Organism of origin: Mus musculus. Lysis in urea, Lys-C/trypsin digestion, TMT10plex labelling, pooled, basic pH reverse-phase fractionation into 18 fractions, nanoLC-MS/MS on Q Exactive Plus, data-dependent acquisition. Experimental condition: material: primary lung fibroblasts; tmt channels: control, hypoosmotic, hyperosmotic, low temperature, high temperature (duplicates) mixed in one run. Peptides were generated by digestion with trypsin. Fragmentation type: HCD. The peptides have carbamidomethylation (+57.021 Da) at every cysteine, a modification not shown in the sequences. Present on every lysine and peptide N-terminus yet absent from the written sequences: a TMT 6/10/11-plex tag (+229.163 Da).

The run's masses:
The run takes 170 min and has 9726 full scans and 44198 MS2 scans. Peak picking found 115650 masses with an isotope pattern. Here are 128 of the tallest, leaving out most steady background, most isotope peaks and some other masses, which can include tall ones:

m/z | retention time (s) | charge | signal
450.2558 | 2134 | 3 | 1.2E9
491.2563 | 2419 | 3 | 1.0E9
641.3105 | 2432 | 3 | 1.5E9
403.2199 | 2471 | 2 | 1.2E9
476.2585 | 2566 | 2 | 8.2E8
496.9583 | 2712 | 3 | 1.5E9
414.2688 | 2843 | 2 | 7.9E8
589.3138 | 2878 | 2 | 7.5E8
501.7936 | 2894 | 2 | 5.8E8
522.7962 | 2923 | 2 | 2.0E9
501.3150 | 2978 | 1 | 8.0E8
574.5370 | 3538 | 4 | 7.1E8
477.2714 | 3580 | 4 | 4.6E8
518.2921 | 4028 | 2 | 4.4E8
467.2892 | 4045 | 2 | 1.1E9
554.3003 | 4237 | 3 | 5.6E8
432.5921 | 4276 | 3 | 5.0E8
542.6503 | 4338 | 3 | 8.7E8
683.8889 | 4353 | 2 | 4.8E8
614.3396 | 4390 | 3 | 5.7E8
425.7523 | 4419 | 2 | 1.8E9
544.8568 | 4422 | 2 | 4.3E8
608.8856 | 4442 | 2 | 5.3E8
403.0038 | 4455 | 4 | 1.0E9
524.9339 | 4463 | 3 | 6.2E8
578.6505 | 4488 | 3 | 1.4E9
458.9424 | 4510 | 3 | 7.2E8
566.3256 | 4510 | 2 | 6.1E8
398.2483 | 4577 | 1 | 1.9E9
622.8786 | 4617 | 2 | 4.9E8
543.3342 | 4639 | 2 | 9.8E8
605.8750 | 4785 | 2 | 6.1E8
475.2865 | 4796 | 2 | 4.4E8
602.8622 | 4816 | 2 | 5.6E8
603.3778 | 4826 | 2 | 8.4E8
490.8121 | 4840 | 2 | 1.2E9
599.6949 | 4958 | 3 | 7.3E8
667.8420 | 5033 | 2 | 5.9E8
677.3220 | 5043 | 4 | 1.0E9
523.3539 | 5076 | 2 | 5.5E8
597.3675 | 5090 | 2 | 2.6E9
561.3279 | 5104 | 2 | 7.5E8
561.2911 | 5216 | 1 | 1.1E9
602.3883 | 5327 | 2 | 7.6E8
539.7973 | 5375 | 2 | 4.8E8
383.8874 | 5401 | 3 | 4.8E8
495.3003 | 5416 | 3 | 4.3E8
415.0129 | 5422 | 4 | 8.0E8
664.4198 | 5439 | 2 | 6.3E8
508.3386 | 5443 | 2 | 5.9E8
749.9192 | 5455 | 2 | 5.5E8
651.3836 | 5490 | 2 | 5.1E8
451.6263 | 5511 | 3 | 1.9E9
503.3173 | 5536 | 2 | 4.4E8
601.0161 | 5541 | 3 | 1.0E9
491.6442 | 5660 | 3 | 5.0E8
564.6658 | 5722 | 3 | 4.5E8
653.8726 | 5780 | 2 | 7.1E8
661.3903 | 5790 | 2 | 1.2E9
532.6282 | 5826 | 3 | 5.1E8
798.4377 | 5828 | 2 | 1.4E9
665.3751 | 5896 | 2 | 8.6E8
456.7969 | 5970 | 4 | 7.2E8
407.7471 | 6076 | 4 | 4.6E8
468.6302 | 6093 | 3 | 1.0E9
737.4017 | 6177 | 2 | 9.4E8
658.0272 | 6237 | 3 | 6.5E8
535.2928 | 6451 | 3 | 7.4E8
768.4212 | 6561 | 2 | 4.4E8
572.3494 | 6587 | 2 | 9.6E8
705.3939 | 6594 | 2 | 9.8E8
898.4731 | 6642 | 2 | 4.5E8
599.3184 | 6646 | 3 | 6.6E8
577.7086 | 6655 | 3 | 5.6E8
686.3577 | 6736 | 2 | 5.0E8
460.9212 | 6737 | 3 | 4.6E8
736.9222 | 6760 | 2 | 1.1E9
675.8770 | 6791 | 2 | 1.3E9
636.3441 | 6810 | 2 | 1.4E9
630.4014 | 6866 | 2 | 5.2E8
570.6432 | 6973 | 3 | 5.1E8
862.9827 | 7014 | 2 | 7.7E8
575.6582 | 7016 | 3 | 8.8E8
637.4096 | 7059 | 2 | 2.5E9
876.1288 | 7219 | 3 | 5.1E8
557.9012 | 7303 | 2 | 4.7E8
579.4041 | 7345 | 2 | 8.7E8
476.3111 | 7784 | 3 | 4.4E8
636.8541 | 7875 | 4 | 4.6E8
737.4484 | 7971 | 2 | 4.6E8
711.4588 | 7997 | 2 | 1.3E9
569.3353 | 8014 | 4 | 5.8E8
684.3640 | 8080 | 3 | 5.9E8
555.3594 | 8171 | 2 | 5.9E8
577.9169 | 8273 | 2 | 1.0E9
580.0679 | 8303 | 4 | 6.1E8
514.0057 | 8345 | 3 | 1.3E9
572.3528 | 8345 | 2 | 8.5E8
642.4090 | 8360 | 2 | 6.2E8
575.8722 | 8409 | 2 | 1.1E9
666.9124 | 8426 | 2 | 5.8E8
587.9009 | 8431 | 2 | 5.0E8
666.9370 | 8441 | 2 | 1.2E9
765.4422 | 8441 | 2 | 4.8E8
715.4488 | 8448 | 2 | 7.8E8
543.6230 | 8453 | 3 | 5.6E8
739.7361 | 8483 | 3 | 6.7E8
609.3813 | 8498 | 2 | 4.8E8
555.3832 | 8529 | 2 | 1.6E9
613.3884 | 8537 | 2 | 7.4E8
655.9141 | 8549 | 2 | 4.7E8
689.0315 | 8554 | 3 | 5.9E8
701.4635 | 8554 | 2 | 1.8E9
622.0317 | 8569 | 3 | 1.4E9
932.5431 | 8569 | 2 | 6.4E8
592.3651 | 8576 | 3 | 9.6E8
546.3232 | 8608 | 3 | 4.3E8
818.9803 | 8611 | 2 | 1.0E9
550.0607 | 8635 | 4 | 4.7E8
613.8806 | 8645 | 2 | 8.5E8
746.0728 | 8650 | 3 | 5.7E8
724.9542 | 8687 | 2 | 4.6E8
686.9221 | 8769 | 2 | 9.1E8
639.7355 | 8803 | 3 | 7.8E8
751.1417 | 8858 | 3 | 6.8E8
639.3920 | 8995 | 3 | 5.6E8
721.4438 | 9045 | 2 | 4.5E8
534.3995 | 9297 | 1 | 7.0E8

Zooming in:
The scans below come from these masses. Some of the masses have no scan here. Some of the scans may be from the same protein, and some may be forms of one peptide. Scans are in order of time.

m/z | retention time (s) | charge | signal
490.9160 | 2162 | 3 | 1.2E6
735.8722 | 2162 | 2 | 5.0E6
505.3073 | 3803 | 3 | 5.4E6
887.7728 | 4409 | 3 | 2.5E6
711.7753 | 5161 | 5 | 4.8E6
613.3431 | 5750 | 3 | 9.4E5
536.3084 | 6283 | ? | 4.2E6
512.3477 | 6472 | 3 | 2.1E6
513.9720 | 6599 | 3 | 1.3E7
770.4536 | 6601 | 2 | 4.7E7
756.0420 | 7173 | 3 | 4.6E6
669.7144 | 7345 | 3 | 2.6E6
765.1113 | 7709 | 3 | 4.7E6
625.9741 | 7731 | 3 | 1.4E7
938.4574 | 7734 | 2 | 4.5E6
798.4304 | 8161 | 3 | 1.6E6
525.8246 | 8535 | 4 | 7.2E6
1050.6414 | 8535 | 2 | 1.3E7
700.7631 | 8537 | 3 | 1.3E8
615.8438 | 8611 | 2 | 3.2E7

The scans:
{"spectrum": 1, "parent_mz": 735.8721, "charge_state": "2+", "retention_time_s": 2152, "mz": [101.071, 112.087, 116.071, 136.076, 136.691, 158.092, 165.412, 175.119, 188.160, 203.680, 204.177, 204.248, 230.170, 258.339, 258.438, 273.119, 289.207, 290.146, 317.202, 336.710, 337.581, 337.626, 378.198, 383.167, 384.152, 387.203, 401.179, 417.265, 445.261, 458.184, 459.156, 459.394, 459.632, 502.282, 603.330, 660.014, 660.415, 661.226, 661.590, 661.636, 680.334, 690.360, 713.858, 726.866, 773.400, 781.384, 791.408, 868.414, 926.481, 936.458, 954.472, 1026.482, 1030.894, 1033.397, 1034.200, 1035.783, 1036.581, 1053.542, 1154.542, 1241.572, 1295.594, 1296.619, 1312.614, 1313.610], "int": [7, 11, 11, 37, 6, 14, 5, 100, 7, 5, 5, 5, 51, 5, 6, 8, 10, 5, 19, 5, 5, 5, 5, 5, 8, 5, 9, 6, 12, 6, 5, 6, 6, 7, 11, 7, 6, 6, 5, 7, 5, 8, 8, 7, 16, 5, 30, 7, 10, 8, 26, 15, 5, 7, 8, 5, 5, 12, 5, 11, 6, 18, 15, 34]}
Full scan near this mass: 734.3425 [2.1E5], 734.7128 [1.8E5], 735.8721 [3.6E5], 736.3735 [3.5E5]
Marked peaks: 175.119 = y1 +R, 290.146 = y2 +D, 680.334 = y5 +YVQ, 781.384 = y6 +T, 868.414 = y7 +S, 1026.482 = y9 +GT, 1154.542 = y10 +Q, 317.202 = b1 +S, 445.261 = b2 +Q, 502.282 = b3 +G, 603.330 = b4 +T, 690.360 = b5 +S, 791.408 = b6 +T, 954.472 = b7 +Y, 1053.542 = b8 +V, 1296.619 = b10 +QD, 158.092 = y1-NH3, 273.119 = y2-NH3, 401.179 = y3-NH3, 773.400 = b6-H2O, 936.458 = b7-H2O, 289.207 = a1, 417.265 = a2, 926.481 = a7, 726.866 = prec-H2O++, 101.071 = Imm-Q, 112.087 = Imm-R-NH3, 136.076 = Imm-Y, 230.170 = intact tag
Possible peptides:
1) SQGTSTYVQDR (firm, 99%)
Protein: Cordon-bleu protein-like 1 (Cobll1, Q3UMF0)

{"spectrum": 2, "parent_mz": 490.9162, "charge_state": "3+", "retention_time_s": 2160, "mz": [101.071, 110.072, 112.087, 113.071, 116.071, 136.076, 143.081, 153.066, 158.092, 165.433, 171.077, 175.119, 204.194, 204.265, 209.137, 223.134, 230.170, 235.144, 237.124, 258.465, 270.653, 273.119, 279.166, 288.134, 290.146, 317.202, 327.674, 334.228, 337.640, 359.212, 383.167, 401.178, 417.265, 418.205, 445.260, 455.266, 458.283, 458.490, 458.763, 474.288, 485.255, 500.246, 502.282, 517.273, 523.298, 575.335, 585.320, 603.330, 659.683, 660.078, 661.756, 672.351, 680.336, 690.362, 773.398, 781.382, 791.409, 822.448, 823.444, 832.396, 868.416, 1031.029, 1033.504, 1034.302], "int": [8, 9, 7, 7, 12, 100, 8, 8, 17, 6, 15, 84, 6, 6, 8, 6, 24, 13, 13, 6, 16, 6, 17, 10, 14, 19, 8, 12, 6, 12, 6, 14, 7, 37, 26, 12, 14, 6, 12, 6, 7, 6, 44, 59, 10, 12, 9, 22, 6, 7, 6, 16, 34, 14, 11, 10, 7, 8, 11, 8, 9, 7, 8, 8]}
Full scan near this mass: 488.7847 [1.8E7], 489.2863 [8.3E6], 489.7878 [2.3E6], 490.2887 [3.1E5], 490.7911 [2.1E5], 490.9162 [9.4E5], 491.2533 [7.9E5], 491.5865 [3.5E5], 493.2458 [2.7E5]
Same neutral mass as scan 1, at another charge and at about the same time. The peaks in common include that scan's b4, b5, b6, y1, y2, y5, y6 and y7.
Marked peaks: 175.119 = y1 +R, 290.146 = y2 +D, 418.205 = y3 +Q, 517.273 = y4 +V, 680.336 = y5 +Y, 781.382 = y6 +T, 868.416 = y7 +S, 317.202 = b1 +S, 445.260 = b2 +Q, 502.282 = b3 +G, 603.330 = b4 +T, 690.362 = b5 +S, 791.409 = b6 +T, 158.092 = y1-NH3, 273.119 = y2-NH3, 401.178 = y3-NH3, 500.246 = y4-NH3, 485.255 = b3-NH3, 585.320 = b4-H2O, 672.351 = b5-H2O, 773.398 = b6-H2O, 417.265 = a2, 474.288 = a3, 575.335 = a4, 101.071 = Imm-Q, 112.087 = Imm-R-NH3, 136.076 = Imm-Y, 230.170 = intact tag
Possible peptides:
1) SQGTSTYVQDR (firm, 99%)
Protein: Cordon-bleu protein-like 1 (Cobll1, Q3UMF0)

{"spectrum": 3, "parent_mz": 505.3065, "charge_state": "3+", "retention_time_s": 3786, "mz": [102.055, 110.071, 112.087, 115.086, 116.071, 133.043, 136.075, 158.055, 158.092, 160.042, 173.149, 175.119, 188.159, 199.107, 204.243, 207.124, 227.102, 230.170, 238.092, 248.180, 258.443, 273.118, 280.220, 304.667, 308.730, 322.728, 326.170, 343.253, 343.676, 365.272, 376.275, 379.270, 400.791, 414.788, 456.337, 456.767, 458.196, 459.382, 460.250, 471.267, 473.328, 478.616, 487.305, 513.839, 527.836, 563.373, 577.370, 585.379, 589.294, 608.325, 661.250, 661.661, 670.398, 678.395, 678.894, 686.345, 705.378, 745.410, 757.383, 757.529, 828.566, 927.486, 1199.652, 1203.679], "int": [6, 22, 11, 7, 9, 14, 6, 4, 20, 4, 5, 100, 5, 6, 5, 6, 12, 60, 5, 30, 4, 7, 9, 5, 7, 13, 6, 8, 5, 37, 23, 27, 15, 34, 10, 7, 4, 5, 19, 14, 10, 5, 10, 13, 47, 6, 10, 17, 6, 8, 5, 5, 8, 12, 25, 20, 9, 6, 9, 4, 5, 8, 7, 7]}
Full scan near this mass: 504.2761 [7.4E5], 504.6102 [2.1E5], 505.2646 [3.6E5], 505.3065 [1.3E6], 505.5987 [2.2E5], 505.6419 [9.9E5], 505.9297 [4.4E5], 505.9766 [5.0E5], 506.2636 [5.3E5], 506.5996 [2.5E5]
Marked peaks: 175.119 = y1 +R, 460.250 = y4 +VAD, 589.294 = y5 +E, 686.345 = y6 +P, 343.676 = y6++, 757.383 = y7 +A, 927.486 = y9 +GL, 322.728 = b2++ +KG, 757.529 = b3 +L, 379.270 = b3++, 828.566 = b4 +A, 414.788 = b4++, 527.836 = b6++ +PE, 577.370 = b7++ +V, 670.398 = b9++ +AD, 158.092 = y1-NH3, 273.118 = y2-NH3, 326.170 = internal PEV, 102.055 = Imm-E, 112.087 = Imm-R-NH3, 230.170 = intact tag
Possible peptides:
1) KGLAPEVADR (firm, 99%)
Protein: Histidine--tRNA ligase, cytoplasmic (Hars1, Q61035) (or a close relative)

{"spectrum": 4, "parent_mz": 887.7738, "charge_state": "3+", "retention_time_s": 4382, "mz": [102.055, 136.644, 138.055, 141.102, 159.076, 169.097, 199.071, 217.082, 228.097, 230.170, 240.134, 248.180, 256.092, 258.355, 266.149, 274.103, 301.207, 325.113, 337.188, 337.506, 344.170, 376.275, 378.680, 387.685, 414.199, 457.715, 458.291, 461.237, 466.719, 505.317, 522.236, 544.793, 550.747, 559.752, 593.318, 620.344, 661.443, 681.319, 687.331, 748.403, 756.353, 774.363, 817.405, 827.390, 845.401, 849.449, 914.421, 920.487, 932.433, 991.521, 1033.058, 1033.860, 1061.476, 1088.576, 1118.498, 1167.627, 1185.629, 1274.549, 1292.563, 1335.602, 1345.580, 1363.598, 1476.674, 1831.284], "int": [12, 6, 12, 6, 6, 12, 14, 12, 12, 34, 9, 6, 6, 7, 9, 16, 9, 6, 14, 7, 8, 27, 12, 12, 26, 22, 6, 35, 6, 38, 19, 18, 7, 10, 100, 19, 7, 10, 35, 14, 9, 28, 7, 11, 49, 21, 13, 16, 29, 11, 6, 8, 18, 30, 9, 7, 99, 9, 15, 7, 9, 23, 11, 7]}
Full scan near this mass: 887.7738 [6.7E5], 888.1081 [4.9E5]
Marked peaks: 376.275 = y1 +K, 505.317 = y2 +E, 620.344 = y3 +D, 748.403 = y4 +Q, 849.449 = y5 +T, 920.487 = y6 +A, 991.521 = y7 +A, 1088.576 = y8 +P, 544.793 = y8++, 1185.629 = y9 +P, 593.318 = y9++, 301.207 = b1 +A, 461.237 = b2 +C, 687.331 = b4 +PE, 774.363 = b5 +S, 845.401 = b6 +A, 932.433 = b7 +S, 1061.476 = b8 +E, 1118.498 = b9 +G, 1292.563 = b11 +SS, 1363.598 = b12 +A, 1476.674 = b13 +L, 1167.627 = y9-H2O, 756.353 = b5-H2O, 827.390 = b6-H2O, 914.421 = b7-H2O, 1274.549 = b11-H2O, 1345.580 = b12-H2O, 817.405 = a6, 1335.602 = a12, 141.102 = internal PA-CO, 159.076 = internal SA, 169.097 = internal PA, 199.071 = internal ES-H2O, 217.082 = internal ES, 240.134 = internal PAA, 256.092 = internal SEG-H2O, 266.149 = internal PPA, 274.103 = internal SEG, 337.188 = internal PPAA, 102.055 = Imm-E, 230.170 = intact tag
Possible peptides:
1) ACPESASEGSSALPPAATQDEK (firm, 99%)
Protein: Cordon-bleu protein-like 1 (Cobll1, Q3UMF0)

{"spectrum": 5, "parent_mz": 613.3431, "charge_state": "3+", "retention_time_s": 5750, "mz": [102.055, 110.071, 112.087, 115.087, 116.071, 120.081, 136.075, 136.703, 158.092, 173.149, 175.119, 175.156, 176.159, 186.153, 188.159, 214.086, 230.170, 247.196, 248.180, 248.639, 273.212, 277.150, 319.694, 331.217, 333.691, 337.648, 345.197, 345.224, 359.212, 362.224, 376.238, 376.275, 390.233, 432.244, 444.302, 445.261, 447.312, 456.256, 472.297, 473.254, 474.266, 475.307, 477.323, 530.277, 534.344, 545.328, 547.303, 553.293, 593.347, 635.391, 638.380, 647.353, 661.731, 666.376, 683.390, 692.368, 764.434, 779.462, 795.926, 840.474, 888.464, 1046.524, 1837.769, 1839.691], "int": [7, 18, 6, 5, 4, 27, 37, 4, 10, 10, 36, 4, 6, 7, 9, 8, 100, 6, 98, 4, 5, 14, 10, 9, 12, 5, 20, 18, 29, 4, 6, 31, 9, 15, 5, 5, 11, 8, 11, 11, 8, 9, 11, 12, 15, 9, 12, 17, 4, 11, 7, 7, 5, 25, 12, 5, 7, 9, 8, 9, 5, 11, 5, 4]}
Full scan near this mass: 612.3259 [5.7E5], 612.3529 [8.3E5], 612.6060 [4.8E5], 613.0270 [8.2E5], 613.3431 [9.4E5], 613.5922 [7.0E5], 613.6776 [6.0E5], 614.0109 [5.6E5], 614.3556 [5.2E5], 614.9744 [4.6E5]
Marked peaks: none
Possible peptides: no peptide assigned

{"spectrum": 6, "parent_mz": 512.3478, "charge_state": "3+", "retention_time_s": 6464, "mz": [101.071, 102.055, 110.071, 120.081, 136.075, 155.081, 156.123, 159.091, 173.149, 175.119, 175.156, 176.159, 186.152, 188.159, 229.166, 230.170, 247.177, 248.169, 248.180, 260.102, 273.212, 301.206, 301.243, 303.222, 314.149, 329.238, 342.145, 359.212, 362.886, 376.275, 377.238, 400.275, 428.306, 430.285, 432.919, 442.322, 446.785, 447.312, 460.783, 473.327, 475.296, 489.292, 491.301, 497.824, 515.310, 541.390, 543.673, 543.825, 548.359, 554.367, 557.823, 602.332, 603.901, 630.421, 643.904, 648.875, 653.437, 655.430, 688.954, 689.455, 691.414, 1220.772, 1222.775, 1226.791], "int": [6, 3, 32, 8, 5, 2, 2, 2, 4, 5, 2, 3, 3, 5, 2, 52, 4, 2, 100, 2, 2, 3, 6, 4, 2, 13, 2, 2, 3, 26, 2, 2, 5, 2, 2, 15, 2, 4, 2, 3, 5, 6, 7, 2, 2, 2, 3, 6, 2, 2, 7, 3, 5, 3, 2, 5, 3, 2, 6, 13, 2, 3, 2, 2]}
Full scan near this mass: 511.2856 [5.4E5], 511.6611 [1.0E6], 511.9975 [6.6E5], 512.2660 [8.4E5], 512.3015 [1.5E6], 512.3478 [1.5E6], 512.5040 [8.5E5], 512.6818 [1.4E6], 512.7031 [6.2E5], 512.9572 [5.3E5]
Marked peaks: 376.275 = y1 +K, 497.824 = y4++ +NFK, 554.367 = y5++ +I, 603.901 = y6++ +V, 329.238 = b1 +V, 428.306 = b2 +V, 541.390 = b3 +I, 655.430 = b4 +N, 301.243 = a1, 120.081 = Imm-F, 230.170 = intact tag
Possible peptides:
1) VVINFKK (firm, 98%)
Protein: Cordon-bleu protein-like 1 (Cobll1, Q3UMF0)

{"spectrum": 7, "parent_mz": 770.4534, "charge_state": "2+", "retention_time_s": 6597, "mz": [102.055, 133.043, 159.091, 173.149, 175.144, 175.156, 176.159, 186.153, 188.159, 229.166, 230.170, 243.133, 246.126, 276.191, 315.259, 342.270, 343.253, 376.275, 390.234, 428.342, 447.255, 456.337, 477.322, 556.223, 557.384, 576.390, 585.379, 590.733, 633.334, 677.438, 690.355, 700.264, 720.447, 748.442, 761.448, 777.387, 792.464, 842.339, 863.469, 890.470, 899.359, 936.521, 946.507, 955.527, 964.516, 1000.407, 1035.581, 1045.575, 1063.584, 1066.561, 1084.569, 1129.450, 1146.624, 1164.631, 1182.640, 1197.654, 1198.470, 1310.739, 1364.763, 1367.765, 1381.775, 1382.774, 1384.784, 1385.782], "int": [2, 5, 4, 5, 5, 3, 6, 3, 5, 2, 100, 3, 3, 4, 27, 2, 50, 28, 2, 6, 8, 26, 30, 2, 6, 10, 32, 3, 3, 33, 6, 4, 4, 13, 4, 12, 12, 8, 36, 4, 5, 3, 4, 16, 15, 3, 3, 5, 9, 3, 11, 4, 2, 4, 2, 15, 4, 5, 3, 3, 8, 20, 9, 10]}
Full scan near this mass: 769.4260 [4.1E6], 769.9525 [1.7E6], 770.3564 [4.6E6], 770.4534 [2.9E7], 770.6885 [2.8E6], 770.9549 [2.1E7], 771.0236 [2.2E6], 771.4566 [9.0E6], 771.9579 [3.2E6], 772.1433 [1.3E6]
Marked peaks: 376.275 = y1 +K, 477.322 = y2 +T, 576.390 = y3 +V, 677.438 = y4 +T, 792.464 = y5 +D, 955.527 = y6 +Y, 1084.569 = y7 +E, 1197.654 = y8 +L, 343.253 = b1 +L, 456.337 = b2 +L, 585.379 = b3 +E, 748.442 = b4 +Y, 863.469 = b5 +D, 964.516 = b6 +T, 1063.584 = b7 +V, 1164.631 = b8 +T, 1066.561 = y7-H2O, 946.507 = b6-H2O, 1045.575 = b7-H2O, 1146.624 = b8-H2O, 315.259 = a1, 428.342 = a2, 557.384 = a3, 720.447 = a4, 936.521 = a6, 761.448 = prec-H2O++, 243.133 = internal LE, 102.055 = Imm-E, 230.170 = intact tag
Possible peptides:
1) LLEYDTVTK (firm, 99%)
Protein: Adipocyte plasma membrane-associated protein (Apmap, Q9D7N9)

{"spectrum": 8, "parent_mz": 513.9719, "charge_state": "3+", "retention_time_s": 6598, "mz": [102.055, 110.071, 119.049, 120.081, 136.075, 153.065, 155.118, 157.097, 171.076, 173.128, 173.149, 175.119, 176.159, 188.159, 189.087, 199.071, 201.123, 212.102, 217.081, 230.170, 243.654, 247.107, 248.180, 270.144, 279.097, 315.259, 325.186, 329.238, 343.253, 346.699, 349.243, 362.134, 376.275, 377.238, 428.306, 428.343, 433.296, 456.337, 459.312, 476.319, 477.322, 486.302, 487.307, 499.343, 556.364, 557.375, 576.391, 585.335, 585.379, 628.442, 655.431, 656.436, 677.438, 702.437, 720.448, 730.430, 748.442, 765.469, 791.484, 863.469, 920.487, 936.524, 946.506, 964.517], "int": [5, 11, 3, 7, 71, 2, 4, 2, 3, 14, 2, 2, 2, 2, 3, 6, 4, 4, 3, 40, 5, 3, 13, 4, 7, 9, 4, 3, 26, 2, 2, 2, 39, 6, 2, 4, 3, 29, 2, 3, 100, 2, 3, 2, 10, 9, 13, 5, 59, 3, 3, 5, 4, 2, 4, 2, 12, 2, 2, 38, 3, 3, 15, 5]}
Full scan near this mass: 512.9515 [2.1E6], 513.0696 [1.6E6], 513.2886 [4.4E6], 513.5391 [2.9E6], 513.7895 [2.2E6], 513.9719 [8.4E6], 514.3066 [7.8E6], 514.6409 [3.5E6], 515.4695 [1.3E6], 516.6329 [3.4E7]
The same neutral mass as scan 7, in a different charge state and at about the same time. The peaks in common include that scan's b3, b4, b5, b6, y1, y2, y3 and y4.
Marked peaks: 376.275 = y1 +K, 477.322 = y2 +T, 576.391 = y3 +V, 677.438 = y4 +T, 343.253 = b1 +L, 456.337 = b2 +L, 585.379 = b3 +E, 748.442 = b4 +Y, 863.469 = b5 +D, 964.517 = b6 +T, 459.312 = y2-H2O, 730.430 = b4-H2O, 946.506 = b6-H2O, 315.259 = a1, 428.343 = a2, 720.448 = a4, 936.524 = a6, 173.128 = internal TV-CO, 189.087 = internal DT-CO, 199.071 = internal DT-H2O, 201.123 = internal TV, 217.081 = internal DT, 279.097 = internal YD, 102.055 = Imm-E, 136.075 = Imm-Y, 230.170 = intact tag
Possible peptides:
1) LLEYDTVTK (firm, 99%)
Protein: Adipocyte plasma membrane-associated protein (Apmap, Q9D7N9)

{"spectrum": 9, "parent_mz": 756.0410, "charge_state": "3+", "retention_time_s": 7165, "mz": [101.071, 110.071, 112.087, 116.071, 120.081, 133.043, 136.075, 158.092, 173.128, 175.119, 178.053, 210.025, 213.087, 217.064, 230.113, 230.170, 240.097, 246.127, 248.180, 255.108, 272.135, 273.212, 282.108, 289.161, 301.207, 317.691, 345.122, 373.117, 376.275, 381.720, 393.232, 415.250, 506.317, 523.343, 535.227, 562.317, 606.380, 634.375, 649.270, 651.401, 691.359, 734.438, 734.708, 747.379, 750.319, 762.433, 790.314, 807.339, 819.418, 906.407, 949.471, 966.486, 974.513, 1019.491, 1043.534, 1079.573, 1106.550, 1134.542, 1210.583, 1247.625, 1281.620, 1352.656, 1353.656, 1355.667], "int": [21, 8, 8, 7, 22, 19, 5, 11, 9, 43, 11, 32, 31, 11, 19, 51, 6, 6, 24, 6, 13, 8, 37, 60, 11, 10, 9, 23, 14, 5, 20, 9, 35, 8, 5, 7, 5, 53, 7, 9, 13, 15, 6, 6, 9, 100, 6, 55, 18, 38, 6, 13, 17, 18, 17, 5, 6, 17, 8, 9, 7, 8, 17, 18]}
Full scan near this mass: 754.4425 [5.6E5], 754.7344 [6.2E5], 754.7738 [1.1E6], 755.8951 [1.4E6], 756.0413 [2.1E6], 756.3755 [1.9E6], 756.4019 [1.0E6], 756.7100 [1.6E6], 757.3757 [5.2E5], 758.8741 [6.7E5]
Marked peaks: 175.119 = y1 +R, 289.161 = y2 +N, 535.227 = y4 +MD, 649.270 = y5 +N, 750.319 = y6 +T, 807.339 = y7 +G, 906.407 = y8 +V, 1019.491 = y9 +L, 393.232 = b1 +Y, 506.317 = b2 +L, 634.375 = b3 +Q, 762.433 = b4 +Q, 974.513 = b6 +PD, 1134.542 = b7 +C, 1247.625 = b8 +L, 158.092 = y1-NH3, 272.135 = y2-NH3, 790.314 = y7-NH3, 606.380 = a3, 734.438 = a4, 1106.550 = a7, 213.087 = internal PD, 373.117 = internal PDC, 101.071 = Imm-Q, 112.087 = Imm-R-NH3, 133.043 = Imm-C(cam), 136.075 = Imm-Y, 230.170 = intact tag
Possible peptides:
1) YLQQPDCLLVGTNMDNR (firm, 99%)
Protein: Glycerol-3-phosphate phosphatase (Pgp, Q8CHP8)

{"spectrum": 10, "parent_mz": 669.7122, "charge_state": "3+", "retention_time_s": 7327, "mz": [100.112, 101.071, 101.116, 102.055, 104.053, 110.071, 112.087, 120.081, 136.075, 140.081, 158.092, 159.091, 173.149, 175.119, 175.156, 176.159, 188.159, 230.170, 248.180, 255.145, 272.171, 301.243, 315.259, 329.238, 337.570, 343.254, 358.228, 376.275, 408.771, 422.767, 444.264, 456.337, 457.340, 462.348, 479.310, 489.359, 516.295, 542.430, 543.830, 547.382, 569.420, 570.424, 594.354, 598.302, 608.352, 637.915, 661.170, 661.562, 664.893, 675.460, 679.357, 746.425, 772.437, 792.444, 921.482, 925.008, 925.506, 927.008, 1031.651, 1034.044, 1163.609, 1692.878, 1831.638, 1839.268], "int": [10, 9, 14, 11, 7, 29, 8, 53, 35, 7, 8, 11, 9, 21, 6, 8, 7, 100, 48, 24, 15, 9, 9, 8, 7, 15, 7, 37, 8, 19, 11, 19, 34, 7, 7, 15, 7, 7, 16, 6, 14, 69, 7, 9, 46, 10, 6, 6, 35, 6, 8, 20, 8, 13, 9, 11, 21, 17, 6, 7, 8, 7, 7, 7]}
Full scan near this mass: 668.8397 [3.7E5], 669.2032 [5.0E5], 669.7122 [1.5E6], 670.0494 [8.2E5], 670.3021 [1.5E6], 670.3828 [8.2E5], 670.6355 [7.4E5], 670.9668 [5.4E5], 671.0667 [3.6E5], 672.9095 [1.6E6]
Marked peaks: 175.119 = y1 +R, 272.171 = y2 +P, 516.295 = y4 +ML, 679.357 = y5 +Y, 792.444 = y6 +I, 921.482 = y7 +E, 1163.609 = y9 +LE, 358.228 = b1 +Q, 422.767 = b3++ +KE, 479.310 = b4++ +L, 543.830 = b5++ +E, 608.352 = b6++ +E, 664.893 = b7++ +I, 746.425 = b8++ +Y, 158.092 = y1-NH3, 255.145 = y2-NH3, 101.071 = Imm-Q, 102.055 = Imm-E, 104.053 = Imm-M, 112.087 = Imm-R-NH3, 136.075 = Imm-Y, 230.170 = intact tag
Possible peptides:
1) QKELEEIYMLPR (good, 90%)
Protein: Chromodomain-helicase-DNA-binding protein 1 (Chd1, P40201) (or a close relative)

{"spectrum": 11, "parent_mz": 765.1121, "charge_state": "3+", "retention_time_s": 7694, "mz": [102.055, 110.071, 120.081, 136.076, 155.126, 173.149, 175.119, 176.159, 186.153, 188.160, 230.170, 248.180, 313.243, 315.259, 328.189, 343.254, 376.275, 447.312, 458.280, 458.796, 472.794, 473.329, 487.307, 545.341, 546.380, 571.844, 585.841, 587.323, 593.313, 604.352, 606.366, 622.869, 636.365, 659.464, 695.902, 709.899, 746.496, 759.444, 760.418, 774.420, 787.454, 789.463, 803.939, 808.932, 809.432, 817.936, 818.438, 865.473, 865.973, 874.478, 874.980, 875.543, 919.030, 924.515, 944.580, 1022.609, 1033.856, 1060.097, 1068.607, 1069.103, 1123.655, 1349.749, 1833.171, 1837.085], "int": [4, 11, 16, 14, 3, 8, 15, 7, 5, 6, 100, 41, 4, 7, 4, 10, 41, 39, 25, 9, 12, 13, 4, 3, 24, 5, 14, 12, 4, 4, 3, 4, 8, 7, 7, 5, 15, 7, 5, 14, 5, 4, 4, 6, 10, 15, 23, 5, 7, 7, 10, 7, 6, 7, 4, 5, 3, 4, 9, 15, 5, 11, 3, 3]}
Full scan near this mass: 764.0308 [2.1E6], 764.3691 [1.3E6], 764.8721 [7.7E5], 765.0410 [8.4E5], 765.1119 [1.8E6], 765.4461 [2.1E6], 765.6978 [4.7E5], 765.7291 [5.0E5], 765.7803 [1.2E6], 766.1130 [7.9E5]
Marked peaks: 376.275 = y1 +K, 447.312 = y2 +A, 546.380 = y3 +V, 659.464 = y4 +L, 746.496 = y5 +S, 875.543 = y6 +E, 1022.609 = y7 +F, 1123.655 = y8 +T, 1349.749 = y10 +PE, 343.254 = b1 +L, 458.280 = b2 +D, 587.323 = b3 +E, 944.580 = b4 +K, 472.794 = b4++, 585.841 = b6++ +PE, 636.365 = b7++ +T, 709.899 = b8++ +F, 774.420 = b9++ +E, 817.936 = b10++ +S, 874.478 = b11++ +L, 808.932 = b10-H2O++, 865.473 = b11-H2O++, 865.973 = b11-NH3++, 315.259 = a1, 759.444 = prec-NH3+++, 487.307 = internal EK, 102.055 = Imm-E, 120.081 = Imm-F, 230.170 = intact tag, 809.432 = b10-H2O++ isotope, 818.438 = b10++ isotope, 874.980 = b11++ isotope
Possible peptides:
1) LDEKPETFESLVAK (firm, 99%)
Protein: Solute carrier family 4 (anion exchanger), member 1, adaptor protein (Slc4a1ap, E9PX68)

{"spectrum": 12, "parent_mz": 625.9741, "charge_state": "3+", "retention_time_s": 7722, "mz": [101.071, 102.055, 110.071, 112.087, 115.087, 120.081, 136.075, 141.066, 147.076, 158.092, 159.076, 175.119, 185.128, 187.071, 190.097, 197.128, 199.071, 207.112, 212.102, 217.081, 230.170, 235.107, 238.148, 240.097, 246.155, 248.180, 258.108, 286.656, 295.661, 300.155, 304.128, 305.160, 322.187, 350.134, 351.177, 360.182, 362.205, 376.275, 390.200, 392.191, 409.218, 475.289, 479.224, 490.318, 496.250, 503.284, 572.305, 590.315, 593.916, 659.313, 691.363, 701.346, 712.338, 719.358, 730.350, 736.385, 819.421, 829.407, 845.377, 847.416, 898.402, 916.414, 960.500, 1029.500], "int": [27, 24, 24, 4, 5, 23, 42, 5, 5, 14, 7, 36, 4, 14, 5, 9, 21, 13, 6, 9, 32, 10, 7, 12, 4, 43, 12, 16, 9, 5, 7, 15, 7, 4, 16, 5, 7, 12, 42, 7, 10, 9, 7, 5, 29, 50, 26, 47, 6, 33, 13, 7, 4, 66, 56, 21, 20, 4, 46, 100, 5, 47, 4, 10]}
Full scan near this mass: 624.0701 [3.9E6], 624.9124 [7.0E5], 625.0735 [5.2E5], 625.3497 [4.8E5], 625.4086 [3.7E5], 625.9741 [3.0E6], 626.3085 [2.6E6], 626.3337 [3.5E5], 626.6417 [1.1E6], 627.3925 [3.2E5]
Marked peaks: 175.119 = y1 +R, 322.187 = y2 +F, 409.218 = y3 +S, 496.250 = y4 +S, 659.313 = y5 +Y, 730.350 = y6 +A, 845.377 = y7 +D, 916.414 = y8 +A, 1029.500 = y9 +I, 390.200 = b1 +C, 503.284 = b2 +L, 590.315 = b3 +S, 719.358 = b4 +E, 847.416 = b5 +Q, 960.500 = b6 +I, 158.092 = y1-NH3, 305.160 = y2-NH3, 392.191 = y3-NH3, 479.224 = y4-NH3, 712.338 = y6-H2O, 898.402 = y8-H2O, 572.305 = b3-H2O, 701.346 = b4-H2O, 829.407 = b5-H2O, 362.205 = a1, 475.289 = a2, 691.363 = a4, 819.421 = a5, 159.076 = internal AD-CO, 185.128 = internal IA, 187.071 = internal AD, 199.071 = internal SE-H2O, 207.112 = internal AY-CO, 217.081 = internal SE, 235.107 = internal AY, 240.097 = internal EQ-H2O, 258.108 = internal EQ, 300.155 = internal IAD, 350.134 = internal DAY, 101.071 = Imm-Q, 102.055 = Imm-E, 112.087 = Imm-R-NH3, 120.081 = Imm-F, 136.075 = Imm-Y, 230.170 = intact tag
Possible peptides:
1) CLSEQIADAYSSFR (firm, 99%)
Protein: Torsin-1A-interacting protein 1 (Tor1aip1, Q921T2)

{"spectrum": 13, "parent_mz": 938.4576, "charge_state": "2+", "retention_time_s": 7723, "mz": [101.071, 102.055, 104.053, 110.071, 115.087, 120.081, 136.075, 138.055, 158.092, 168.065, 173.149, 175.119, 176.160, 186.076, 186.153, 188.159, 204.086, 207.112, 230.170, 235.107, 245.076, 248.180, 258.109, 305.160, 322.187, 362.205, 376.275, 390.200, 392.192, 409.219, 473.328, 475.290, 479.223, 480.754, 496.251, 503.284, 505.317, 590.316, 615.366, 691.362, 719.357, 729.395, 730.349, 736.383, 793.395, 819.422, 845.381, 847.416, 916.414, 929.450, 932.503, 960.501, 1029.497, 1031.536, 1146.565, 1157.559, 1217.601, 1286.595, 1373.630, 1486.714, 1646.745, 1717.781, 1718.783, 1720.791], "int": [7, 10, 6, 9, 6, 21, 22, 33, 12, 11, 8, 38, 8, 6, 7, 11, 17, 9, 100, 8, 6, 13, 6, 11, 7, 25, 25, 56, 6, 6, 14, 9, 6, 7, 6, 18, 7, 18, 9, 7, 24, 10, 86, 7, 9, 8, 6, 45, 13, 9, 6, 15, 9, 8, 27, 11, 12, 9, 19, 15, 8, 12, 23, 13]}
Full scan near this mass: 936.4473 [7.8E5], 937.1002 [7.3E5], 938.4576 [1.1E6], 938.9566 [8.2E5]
The same neutral mass as scan 12, in a different charge state and at about the same time. Recurring here: that scan's y1, y2, y3, y4, y6, y7, y8 and y9.
Marked peaks: 175.119 = y1 +R, 322.187 = y2 +F, 409.219 = y3 +S, 496.251 = y4 +S, 730.349 = y6 +AY, 845.381 = y7 +D, 916.414 = y8 +A, 1029.497 = y9 +I, 1157.559 = y10 +Q, 1286.595 = y11 +E, 1373.630 = y12 +S, 1486.714 = y13 +L, 390.200 = b1 +C, 503.284 = b2 +L, 590.316 = b3 +S, 719.357 = b4 +E, 847.416 = b5 +Q, 960.501 = b6 +I, 1031.536 = b7 +A, 1146.565 = b8 +D, 1217.601 = b9 +A, 158.092 = y1-NH3, 305.160 = y2-NH3, 392.192 = y3-NH3, 479.223 = y4-NH3, 362.205 = a1, 475.290 = a2, 691.362 = a4, 819.422 = a5, 932.503 = a6, 929.450 = prec-H2O++, 207.112 = internal AY-CO, 235.107 = internal AY, 258.109 = internal EQ, 101.071 = Imm-Q, 102.055 = Imm-E, 120.081 = Imm-F, 136.075 = Imm-Y, 230.170 = intact tag
Possible peptides:
1) CLSEQIADAYSSFR (firm, 99%)
Protein: Torsin-1A-interacting protein 1 (Tor1aip1, Q921T2)

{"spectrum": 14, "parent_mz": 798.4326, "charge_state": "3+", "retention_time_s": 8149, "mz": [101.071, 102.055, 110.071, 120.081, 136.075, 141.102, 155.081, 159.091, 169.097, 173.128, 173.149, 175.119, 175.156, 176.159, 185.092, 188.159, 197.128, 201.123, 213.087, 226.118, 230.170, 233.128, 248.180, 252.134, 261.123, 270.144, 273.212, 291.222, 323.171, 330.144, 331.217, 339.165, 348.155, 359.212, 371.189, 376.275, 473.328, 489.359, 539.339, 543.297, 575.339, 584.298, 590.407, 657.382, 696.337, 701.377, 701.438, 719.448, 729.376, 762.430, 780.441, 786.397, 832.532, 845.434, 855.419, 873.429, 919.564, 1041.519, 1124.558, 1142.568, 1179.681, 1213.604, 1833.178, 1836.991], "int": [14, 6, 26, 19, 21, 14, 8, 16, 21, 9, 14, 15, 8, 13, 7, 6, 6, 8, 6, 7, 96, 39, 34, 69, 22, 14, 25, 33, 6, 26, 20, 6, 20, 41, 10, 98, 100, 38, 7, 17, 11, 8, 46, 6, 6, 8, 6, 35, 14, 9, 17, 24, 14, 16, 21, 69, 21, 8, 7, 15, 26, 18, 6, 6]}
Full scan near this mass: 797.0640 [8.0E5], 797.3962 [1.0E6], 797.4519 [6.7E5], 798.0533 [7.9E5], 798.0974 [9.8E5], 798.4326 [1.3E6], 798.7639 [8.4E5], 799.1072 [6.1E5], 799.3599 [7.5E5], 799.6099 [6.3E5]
Marked peaks: 376.275 = y1 +K, 489.359 = y2 +L, 590.407 = y3 +T, 719.448 = y4 +E, 832.532 = y5 +L, 919.564 = y6 +S, 1179.681 = y8 +PY, 359.212 = b1 +E, 543.297 = b3 +PS, 729.376 = b4 +W, 786.397 = b5 +G, 873.429 = b6 +S, 1041.519 = b8 +PA, 1142.568 = b9 +T, 1213.604 = b10 +A, 701.438 = y4-H2O, 855.419 = b6-H2O, 1124.558 = b9-H2O, 331.217 = a1, 701.377 = a4, 845.434 = a6, 141.102 = internal PA-CO, 169.097 = internal PA, 173.128 = internal SL-CO, 185.092 = internal PS, 201.123 = internal SL, 233.128 = internal PY-CO, 252.134 = internal PAT-H2O, 261.123 = internal PY, 270.144 = internal PAT, 330.144 = internal PYS-H2O, 348.155 = internal PYS, 102.055 = Imm-E, 136.075 = Imm-Y, 159.091 = Imm-W, 230.170 = intact tag
Possible peptides:
1) EPSWGSPATAPYSLETLK isolated at M+1 (firm, 99%)
Protein: Solute carrier family 4 (anion exchanger), member 1, adaptor protein (Slc4a1ap, E9PX68)

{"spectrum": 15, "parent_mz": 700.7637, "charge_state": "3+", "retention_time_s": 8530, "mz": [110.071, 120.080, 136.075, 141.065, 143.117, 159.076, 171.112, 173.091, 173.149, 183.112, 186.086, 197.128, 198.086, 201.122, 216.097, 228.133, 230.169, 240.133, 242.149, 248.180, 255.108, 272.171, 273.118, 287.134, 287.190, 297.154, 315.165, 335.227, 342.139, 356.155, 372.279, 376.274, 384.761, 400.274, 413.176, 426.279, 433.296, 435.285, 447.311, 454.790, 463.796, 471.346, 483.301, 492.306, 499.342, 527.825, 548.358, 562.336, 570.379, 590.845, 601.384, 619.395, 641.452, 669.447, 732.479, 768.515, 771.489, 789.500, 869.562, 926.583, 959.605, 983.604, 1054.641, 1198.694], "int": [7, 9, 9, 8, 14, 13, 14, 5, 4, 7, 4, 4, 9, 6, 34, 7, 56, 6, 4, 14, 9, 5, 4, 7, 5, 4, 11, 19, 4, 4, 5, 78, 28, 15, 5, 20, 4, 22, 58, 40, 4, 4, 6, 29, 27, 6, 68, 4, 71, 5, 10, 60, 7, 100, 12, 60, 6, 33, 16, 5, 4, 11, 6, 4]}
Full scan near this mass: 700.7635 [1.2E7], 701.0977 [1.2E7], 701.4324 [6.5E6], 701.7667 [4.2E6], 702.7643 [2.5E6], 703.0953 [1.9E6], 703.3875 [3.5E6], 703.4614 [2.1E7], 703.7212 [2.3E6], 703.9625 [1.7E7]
Marked peaks: 376.274 = y1 +K, 447.311 = y2 +A, 548.358 = y3 +T, 619.395 = y4 +A, 732.479 = y5 +L, 789.500 = y6 +G, 959.605 = y8 +GL, 287.190 = b1 +G, 400.274 = b2 +L, 499.342 = b3 +V, 570.379 = b4 +A, 669.447 = b5 +V, 768.515 = b6 +V, 869.562 = b7 +T, 926.583 = b8 +G, 983.604 = b9 +G, 1054.641 = b10 +A, 1198.694 = b12 +SG, 601.384 = y4-H2O, 771.489 = y6-H2O, 372.279 = a2, 471.346 = a3, 641.452 = a5, 141.065 = internal TG-H2O, 143.117 = internal VA-CO, 159.076 = internal TG, 171.112 = internal VA, 173.091 = internal AT, 183.112 = internal VT-H2O, 186.086 = internal GGA, 198.086 = internal TGG-H2O, 201.122 = internal VT, 216.097 = internal TGG, 228.133 = internal GLG, 242.149 = internal GLA, 273.118 = internal GGAS, 287.134 = internal TGGA, 315.165 = internal VTGG, 230.169 = intact tag
Possible peptides:
1) GLVAVVTGGASGLGLATAK (firm, 99%)
Protein: 3-hydroxyacyl-CoA dehydrogenase type-2 (Hsd17b10, A2AFQ2)

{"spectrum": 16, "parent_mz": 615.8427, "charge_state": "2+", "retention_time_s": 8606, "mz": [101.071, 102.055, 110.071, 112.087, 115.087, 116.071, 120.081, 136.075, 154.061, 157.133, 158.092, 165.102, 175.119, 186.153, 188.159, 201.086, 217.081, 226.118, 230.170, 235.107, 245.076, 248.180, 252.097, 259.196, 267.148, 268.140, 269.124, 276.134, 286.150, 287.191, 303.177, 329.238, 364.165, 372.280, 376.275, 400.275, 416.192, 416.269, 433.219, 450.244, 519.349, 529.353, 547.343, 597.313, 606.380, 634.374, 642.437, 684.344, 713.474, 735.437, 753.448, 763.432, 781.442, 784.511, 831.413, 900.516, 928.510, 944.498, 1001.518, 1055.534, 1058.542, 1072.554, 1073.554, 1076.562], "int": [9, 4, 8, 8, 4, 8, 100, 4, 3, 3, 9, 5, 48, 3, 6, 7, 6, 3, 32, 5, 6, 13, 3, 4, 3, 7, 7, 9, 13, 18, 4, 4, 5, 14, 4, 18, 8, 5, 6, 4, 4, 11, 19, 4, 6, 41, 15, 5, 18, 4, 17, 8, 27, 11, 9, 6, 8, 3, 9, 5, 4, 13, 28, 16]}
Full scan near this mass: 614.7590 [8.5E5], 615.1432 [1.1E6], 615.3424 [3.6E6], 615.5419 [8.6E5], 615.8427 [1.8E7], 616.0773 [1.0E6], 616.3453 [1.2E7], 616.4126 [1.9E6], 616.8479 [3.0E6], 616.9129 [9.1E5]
Marked peaks: 175.119 = y1 +R, 303.177 = y2 +Q, 450.244 = y3 +F, 597.313 = y4 +F, 684.344 = y5 +S, 831.413 = y6 +F, 944.498 = y7 +I, 287.191 = b1 +G, 400.275 = b2 +I, 547.343 = b3 +F, 634.374 = b4 +S, 781.442 = b5 +F, 928.510 = b6 +F, 158.092 = y1-NH3, 286.150 = y2-NH3, 433.219 = y3-NH3, 763.432 = b5-H2O, 259.196 = a1, 372.280 = a2, 519.349 = a3, 606.380 = a4, 753.448 = a5, 900.516 = a6, 235.107 = internal FS, 276.134 = internal FQ, 101.071 = Imm-Q, 112.087 = Imm-R-NH3, 120.081 = Imm-F, 230.170 = intact tag
Possible peptides:
1) GIFSFFQR (firm, 99%)
Protein: Cordon-bleu protein-like 1 (Cobll1, Q3UMF0)

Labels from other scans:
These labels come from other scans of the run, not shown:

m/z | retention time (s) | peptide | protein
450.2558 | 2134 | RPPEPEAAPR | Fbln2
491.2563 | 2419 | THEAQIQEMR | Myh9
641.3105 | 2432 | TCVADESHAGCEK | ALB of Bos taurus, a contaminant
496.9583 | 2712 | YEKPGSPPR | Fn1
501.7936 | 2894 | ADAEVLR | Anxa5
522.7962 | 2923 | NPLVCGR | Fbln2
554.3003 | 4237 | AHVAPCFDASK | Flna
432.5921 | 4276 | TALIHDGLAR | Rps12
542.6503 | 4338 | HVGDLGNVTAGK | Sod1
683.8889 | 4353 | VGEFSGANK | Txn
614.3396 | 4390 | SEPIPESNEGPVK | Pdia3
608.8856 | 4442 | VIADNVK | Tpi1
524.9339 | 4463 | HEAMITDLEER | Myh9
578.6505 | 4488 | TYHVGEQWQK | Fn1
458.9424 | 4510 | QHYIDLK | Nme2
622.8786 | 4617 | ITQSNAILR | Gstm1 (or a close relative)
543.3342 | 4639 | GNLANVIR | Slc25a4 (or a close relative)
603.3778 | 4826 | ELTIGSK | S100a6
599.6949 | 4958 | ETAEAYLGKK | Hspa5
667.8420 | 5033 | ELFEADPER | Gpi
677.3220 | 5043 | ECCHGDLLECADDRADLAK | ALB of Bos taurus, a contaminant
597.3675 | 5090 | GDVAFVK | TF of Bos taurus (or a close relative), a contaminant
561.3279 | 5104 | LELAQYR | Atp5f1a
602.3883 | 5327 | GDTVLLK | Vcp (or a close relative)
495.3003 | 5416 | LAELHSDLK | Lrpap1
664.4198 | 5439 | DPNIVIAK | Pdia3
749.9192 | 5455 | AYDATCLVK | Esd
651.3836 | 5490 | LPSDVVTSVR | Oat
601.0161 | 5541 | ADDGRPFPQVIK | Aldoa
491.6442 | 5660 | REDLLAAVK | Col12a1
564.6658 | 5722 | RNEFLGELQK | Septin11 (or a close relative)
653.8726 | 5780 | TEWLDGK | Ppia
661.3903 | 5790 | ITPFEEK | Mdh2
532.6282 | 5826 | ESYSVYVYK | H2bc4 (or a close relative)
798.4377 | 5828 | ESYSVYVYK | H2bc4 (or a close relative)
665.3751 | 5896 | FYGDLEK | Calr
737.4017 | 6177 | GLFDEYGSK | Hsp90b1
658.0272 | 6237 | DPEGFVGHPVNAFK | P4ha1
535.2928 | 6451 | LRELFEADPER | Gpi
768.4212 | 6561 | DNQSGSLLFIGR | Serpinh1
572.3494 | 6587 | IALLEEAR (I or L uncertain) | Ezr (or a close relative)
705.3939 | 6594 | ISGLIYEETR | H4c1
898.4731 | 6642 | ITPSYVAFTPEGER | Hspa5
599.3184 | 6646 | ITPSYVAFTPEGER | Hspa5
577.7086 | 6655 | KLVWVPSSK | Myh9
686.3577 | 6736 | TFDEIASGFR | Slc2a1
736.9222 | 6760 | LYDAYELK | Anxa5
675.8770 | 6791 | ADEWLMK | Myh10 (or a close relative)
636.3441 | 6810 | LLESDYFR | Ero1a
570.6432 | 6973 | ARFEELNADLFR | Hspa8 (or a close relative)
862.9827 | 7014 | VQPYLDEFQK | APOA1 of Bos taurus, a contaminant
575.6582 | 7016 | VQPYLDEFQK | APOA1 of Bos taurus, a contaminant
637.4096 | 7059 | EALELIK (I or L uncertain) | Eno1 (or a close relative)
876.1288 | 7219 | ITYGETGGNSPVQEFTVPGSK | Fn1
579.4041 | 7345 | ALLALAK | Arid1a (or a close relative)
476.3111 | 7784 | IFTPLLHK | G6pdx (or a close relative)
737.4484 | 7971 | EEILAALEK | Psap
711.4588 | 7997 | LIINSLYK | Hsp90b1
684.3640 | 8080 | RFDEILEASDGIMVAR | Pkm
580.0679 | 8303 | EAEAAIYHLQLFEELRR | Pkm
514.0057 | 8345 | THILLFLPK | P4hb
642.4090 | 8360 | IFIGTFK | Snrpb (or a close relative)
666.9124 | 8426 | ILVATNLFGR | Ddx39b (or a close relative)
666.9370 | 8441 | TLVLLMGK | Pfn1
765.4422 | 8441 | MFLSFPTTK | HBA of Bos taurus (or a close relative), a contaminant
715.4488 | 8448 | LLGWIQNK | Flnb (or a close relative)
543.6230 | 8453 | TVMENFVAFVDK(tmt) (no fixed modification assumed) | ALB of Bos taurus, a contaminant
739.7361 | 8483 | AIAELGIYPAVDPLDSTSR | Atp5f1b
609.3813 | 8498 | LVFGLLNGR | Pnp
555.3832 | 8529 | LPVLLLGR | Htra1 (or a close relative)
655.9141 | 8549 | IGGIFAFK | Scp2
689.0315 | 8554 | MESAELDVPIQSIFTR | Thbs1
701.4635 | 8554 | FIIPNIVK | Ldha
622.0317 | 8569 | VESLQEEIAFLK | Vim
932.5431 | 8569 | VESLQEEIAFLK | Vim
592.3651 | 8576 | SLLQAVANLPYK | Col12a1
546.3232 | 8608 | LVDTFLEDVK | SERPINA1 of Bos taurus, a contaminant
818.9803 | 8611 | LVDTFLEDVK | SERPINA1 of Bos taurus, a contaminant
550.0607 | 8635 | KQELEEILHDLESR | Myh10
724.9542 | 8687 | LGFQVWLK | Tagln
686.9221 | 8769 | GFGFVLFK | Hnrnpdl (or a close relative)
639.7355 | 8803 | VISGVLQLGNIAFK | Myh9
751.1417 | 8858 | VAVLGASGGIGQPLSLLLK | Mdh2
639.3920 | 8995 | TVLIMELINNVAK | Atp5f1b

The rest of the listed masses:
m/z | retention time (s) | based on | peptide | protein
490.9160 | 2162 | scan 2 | SQGTSTYVQDR | Cobll1
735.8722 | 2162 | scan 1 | SQGTSTYVQDR | Cobll1
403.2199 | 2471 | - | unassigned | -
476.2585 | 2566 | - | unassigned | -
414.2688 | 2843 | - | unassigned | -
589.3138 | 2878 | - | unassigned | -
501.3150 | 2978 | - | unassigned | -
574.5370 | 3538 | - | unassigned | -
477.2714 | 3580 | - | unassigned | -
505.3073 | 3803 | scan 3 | KGLAPEVADR | Hars1 (or a close relative)
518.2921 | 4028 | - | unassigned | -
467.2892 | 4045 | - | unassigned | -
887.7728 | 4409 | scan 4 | ACPESASEGSSALPPAATQDEK | Cobll1
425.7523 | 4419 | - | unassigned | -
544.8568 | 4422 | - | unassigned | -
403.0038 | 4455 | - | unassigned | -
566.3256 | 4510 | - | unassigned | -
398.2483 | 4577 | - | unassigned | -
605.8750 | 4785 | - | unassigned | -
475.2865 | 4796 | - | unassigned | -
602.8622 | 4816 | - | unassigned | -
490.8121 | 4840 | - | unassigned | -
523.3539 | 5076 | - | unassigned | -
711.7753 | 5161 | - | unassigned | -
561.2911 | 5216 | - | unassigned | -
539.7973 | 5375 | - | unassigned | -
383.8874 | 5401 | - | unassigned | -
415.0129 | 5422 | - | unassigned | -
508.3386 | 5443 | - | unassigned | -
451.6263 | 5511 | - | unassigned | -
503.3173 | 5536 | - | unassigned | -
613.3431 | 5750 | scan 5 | unassigned | -
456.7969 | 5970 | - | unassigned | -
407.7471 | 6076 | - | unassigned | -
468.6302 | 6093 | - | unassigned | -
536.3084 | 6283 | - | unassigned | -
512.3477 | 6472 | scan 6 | VVINFKK | Cobll1
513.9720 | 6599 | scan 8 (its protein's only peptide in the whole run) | LLEYDTVTK | Apmap (rests on one peptide)
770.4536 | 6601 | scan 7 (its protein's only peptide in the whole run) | LLEYDTVTK | Apmap (rests on one peptide)
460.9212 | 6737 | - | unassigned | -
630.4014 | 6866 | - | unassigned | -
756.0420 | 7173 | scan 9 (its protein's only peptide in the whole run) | YLQQPDCLLVGTNMDNR | Pgp (rests on one peptide)
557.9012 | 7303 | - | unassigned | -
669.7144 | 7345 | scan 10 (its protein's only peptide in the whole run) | QKELEEIYMLPR | Chd1 (or a close relative) (rests on one peptide)
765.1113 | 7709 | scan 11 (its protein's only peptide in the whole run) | LDEKPETFESLVAK | Slc4a1ap (rests on one peptide)
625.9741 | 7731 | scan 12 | CLSEQIADAYSSFR | Tor1aip1
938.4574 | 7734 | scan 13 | CLSEQIADAYSSFR | Tor1aip1
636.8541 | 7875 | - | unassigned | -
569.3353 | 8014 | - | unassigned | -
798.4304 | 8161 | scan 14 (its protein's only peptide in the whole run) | EPSWGSPATAPYSLETLK isolated at M+1 | Slc4a1ap (rests on one peptide)
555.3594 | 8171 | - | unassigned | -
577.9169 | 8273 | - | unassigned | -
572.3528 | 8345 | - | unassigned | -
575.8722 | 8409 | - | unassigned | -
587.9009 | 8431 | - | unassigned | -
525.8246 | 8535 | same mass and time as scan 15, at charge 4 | GLVAVVTGGASGLGLATAK | Hsd17b10
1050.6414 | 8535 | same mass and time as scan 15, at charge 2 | GLVAVVTGGASGLGLATAK | Hsd17b10
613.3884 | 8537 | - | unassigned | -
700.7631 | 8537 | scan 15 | GLVAVVTGGASGLGLATAK | Hsd17b10
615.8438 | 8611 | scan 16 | GIFSFFQR | Cobll1
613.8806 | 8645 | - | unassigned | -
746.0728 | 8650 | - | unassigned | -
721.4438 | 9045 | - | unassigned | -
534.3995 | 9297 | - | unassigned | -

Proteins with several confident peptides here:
- Scans 1, 2, 4, 6 and 16: 4 peptides of Cordon-bleu protein-like 1 (Cobll1, Q3UMF0). These scans cover residues 193-199, 283-290, 743-753 and 1147-1168 of its 1273 residues.
- Scans 11 and 14: 2 peptides of Solute carrier family 4 (anion exchanger), member 1, adaptor protein (Slc4a1ap, E9PX68). These scans cover residues 102-119 and 438-451 of its 744 residues.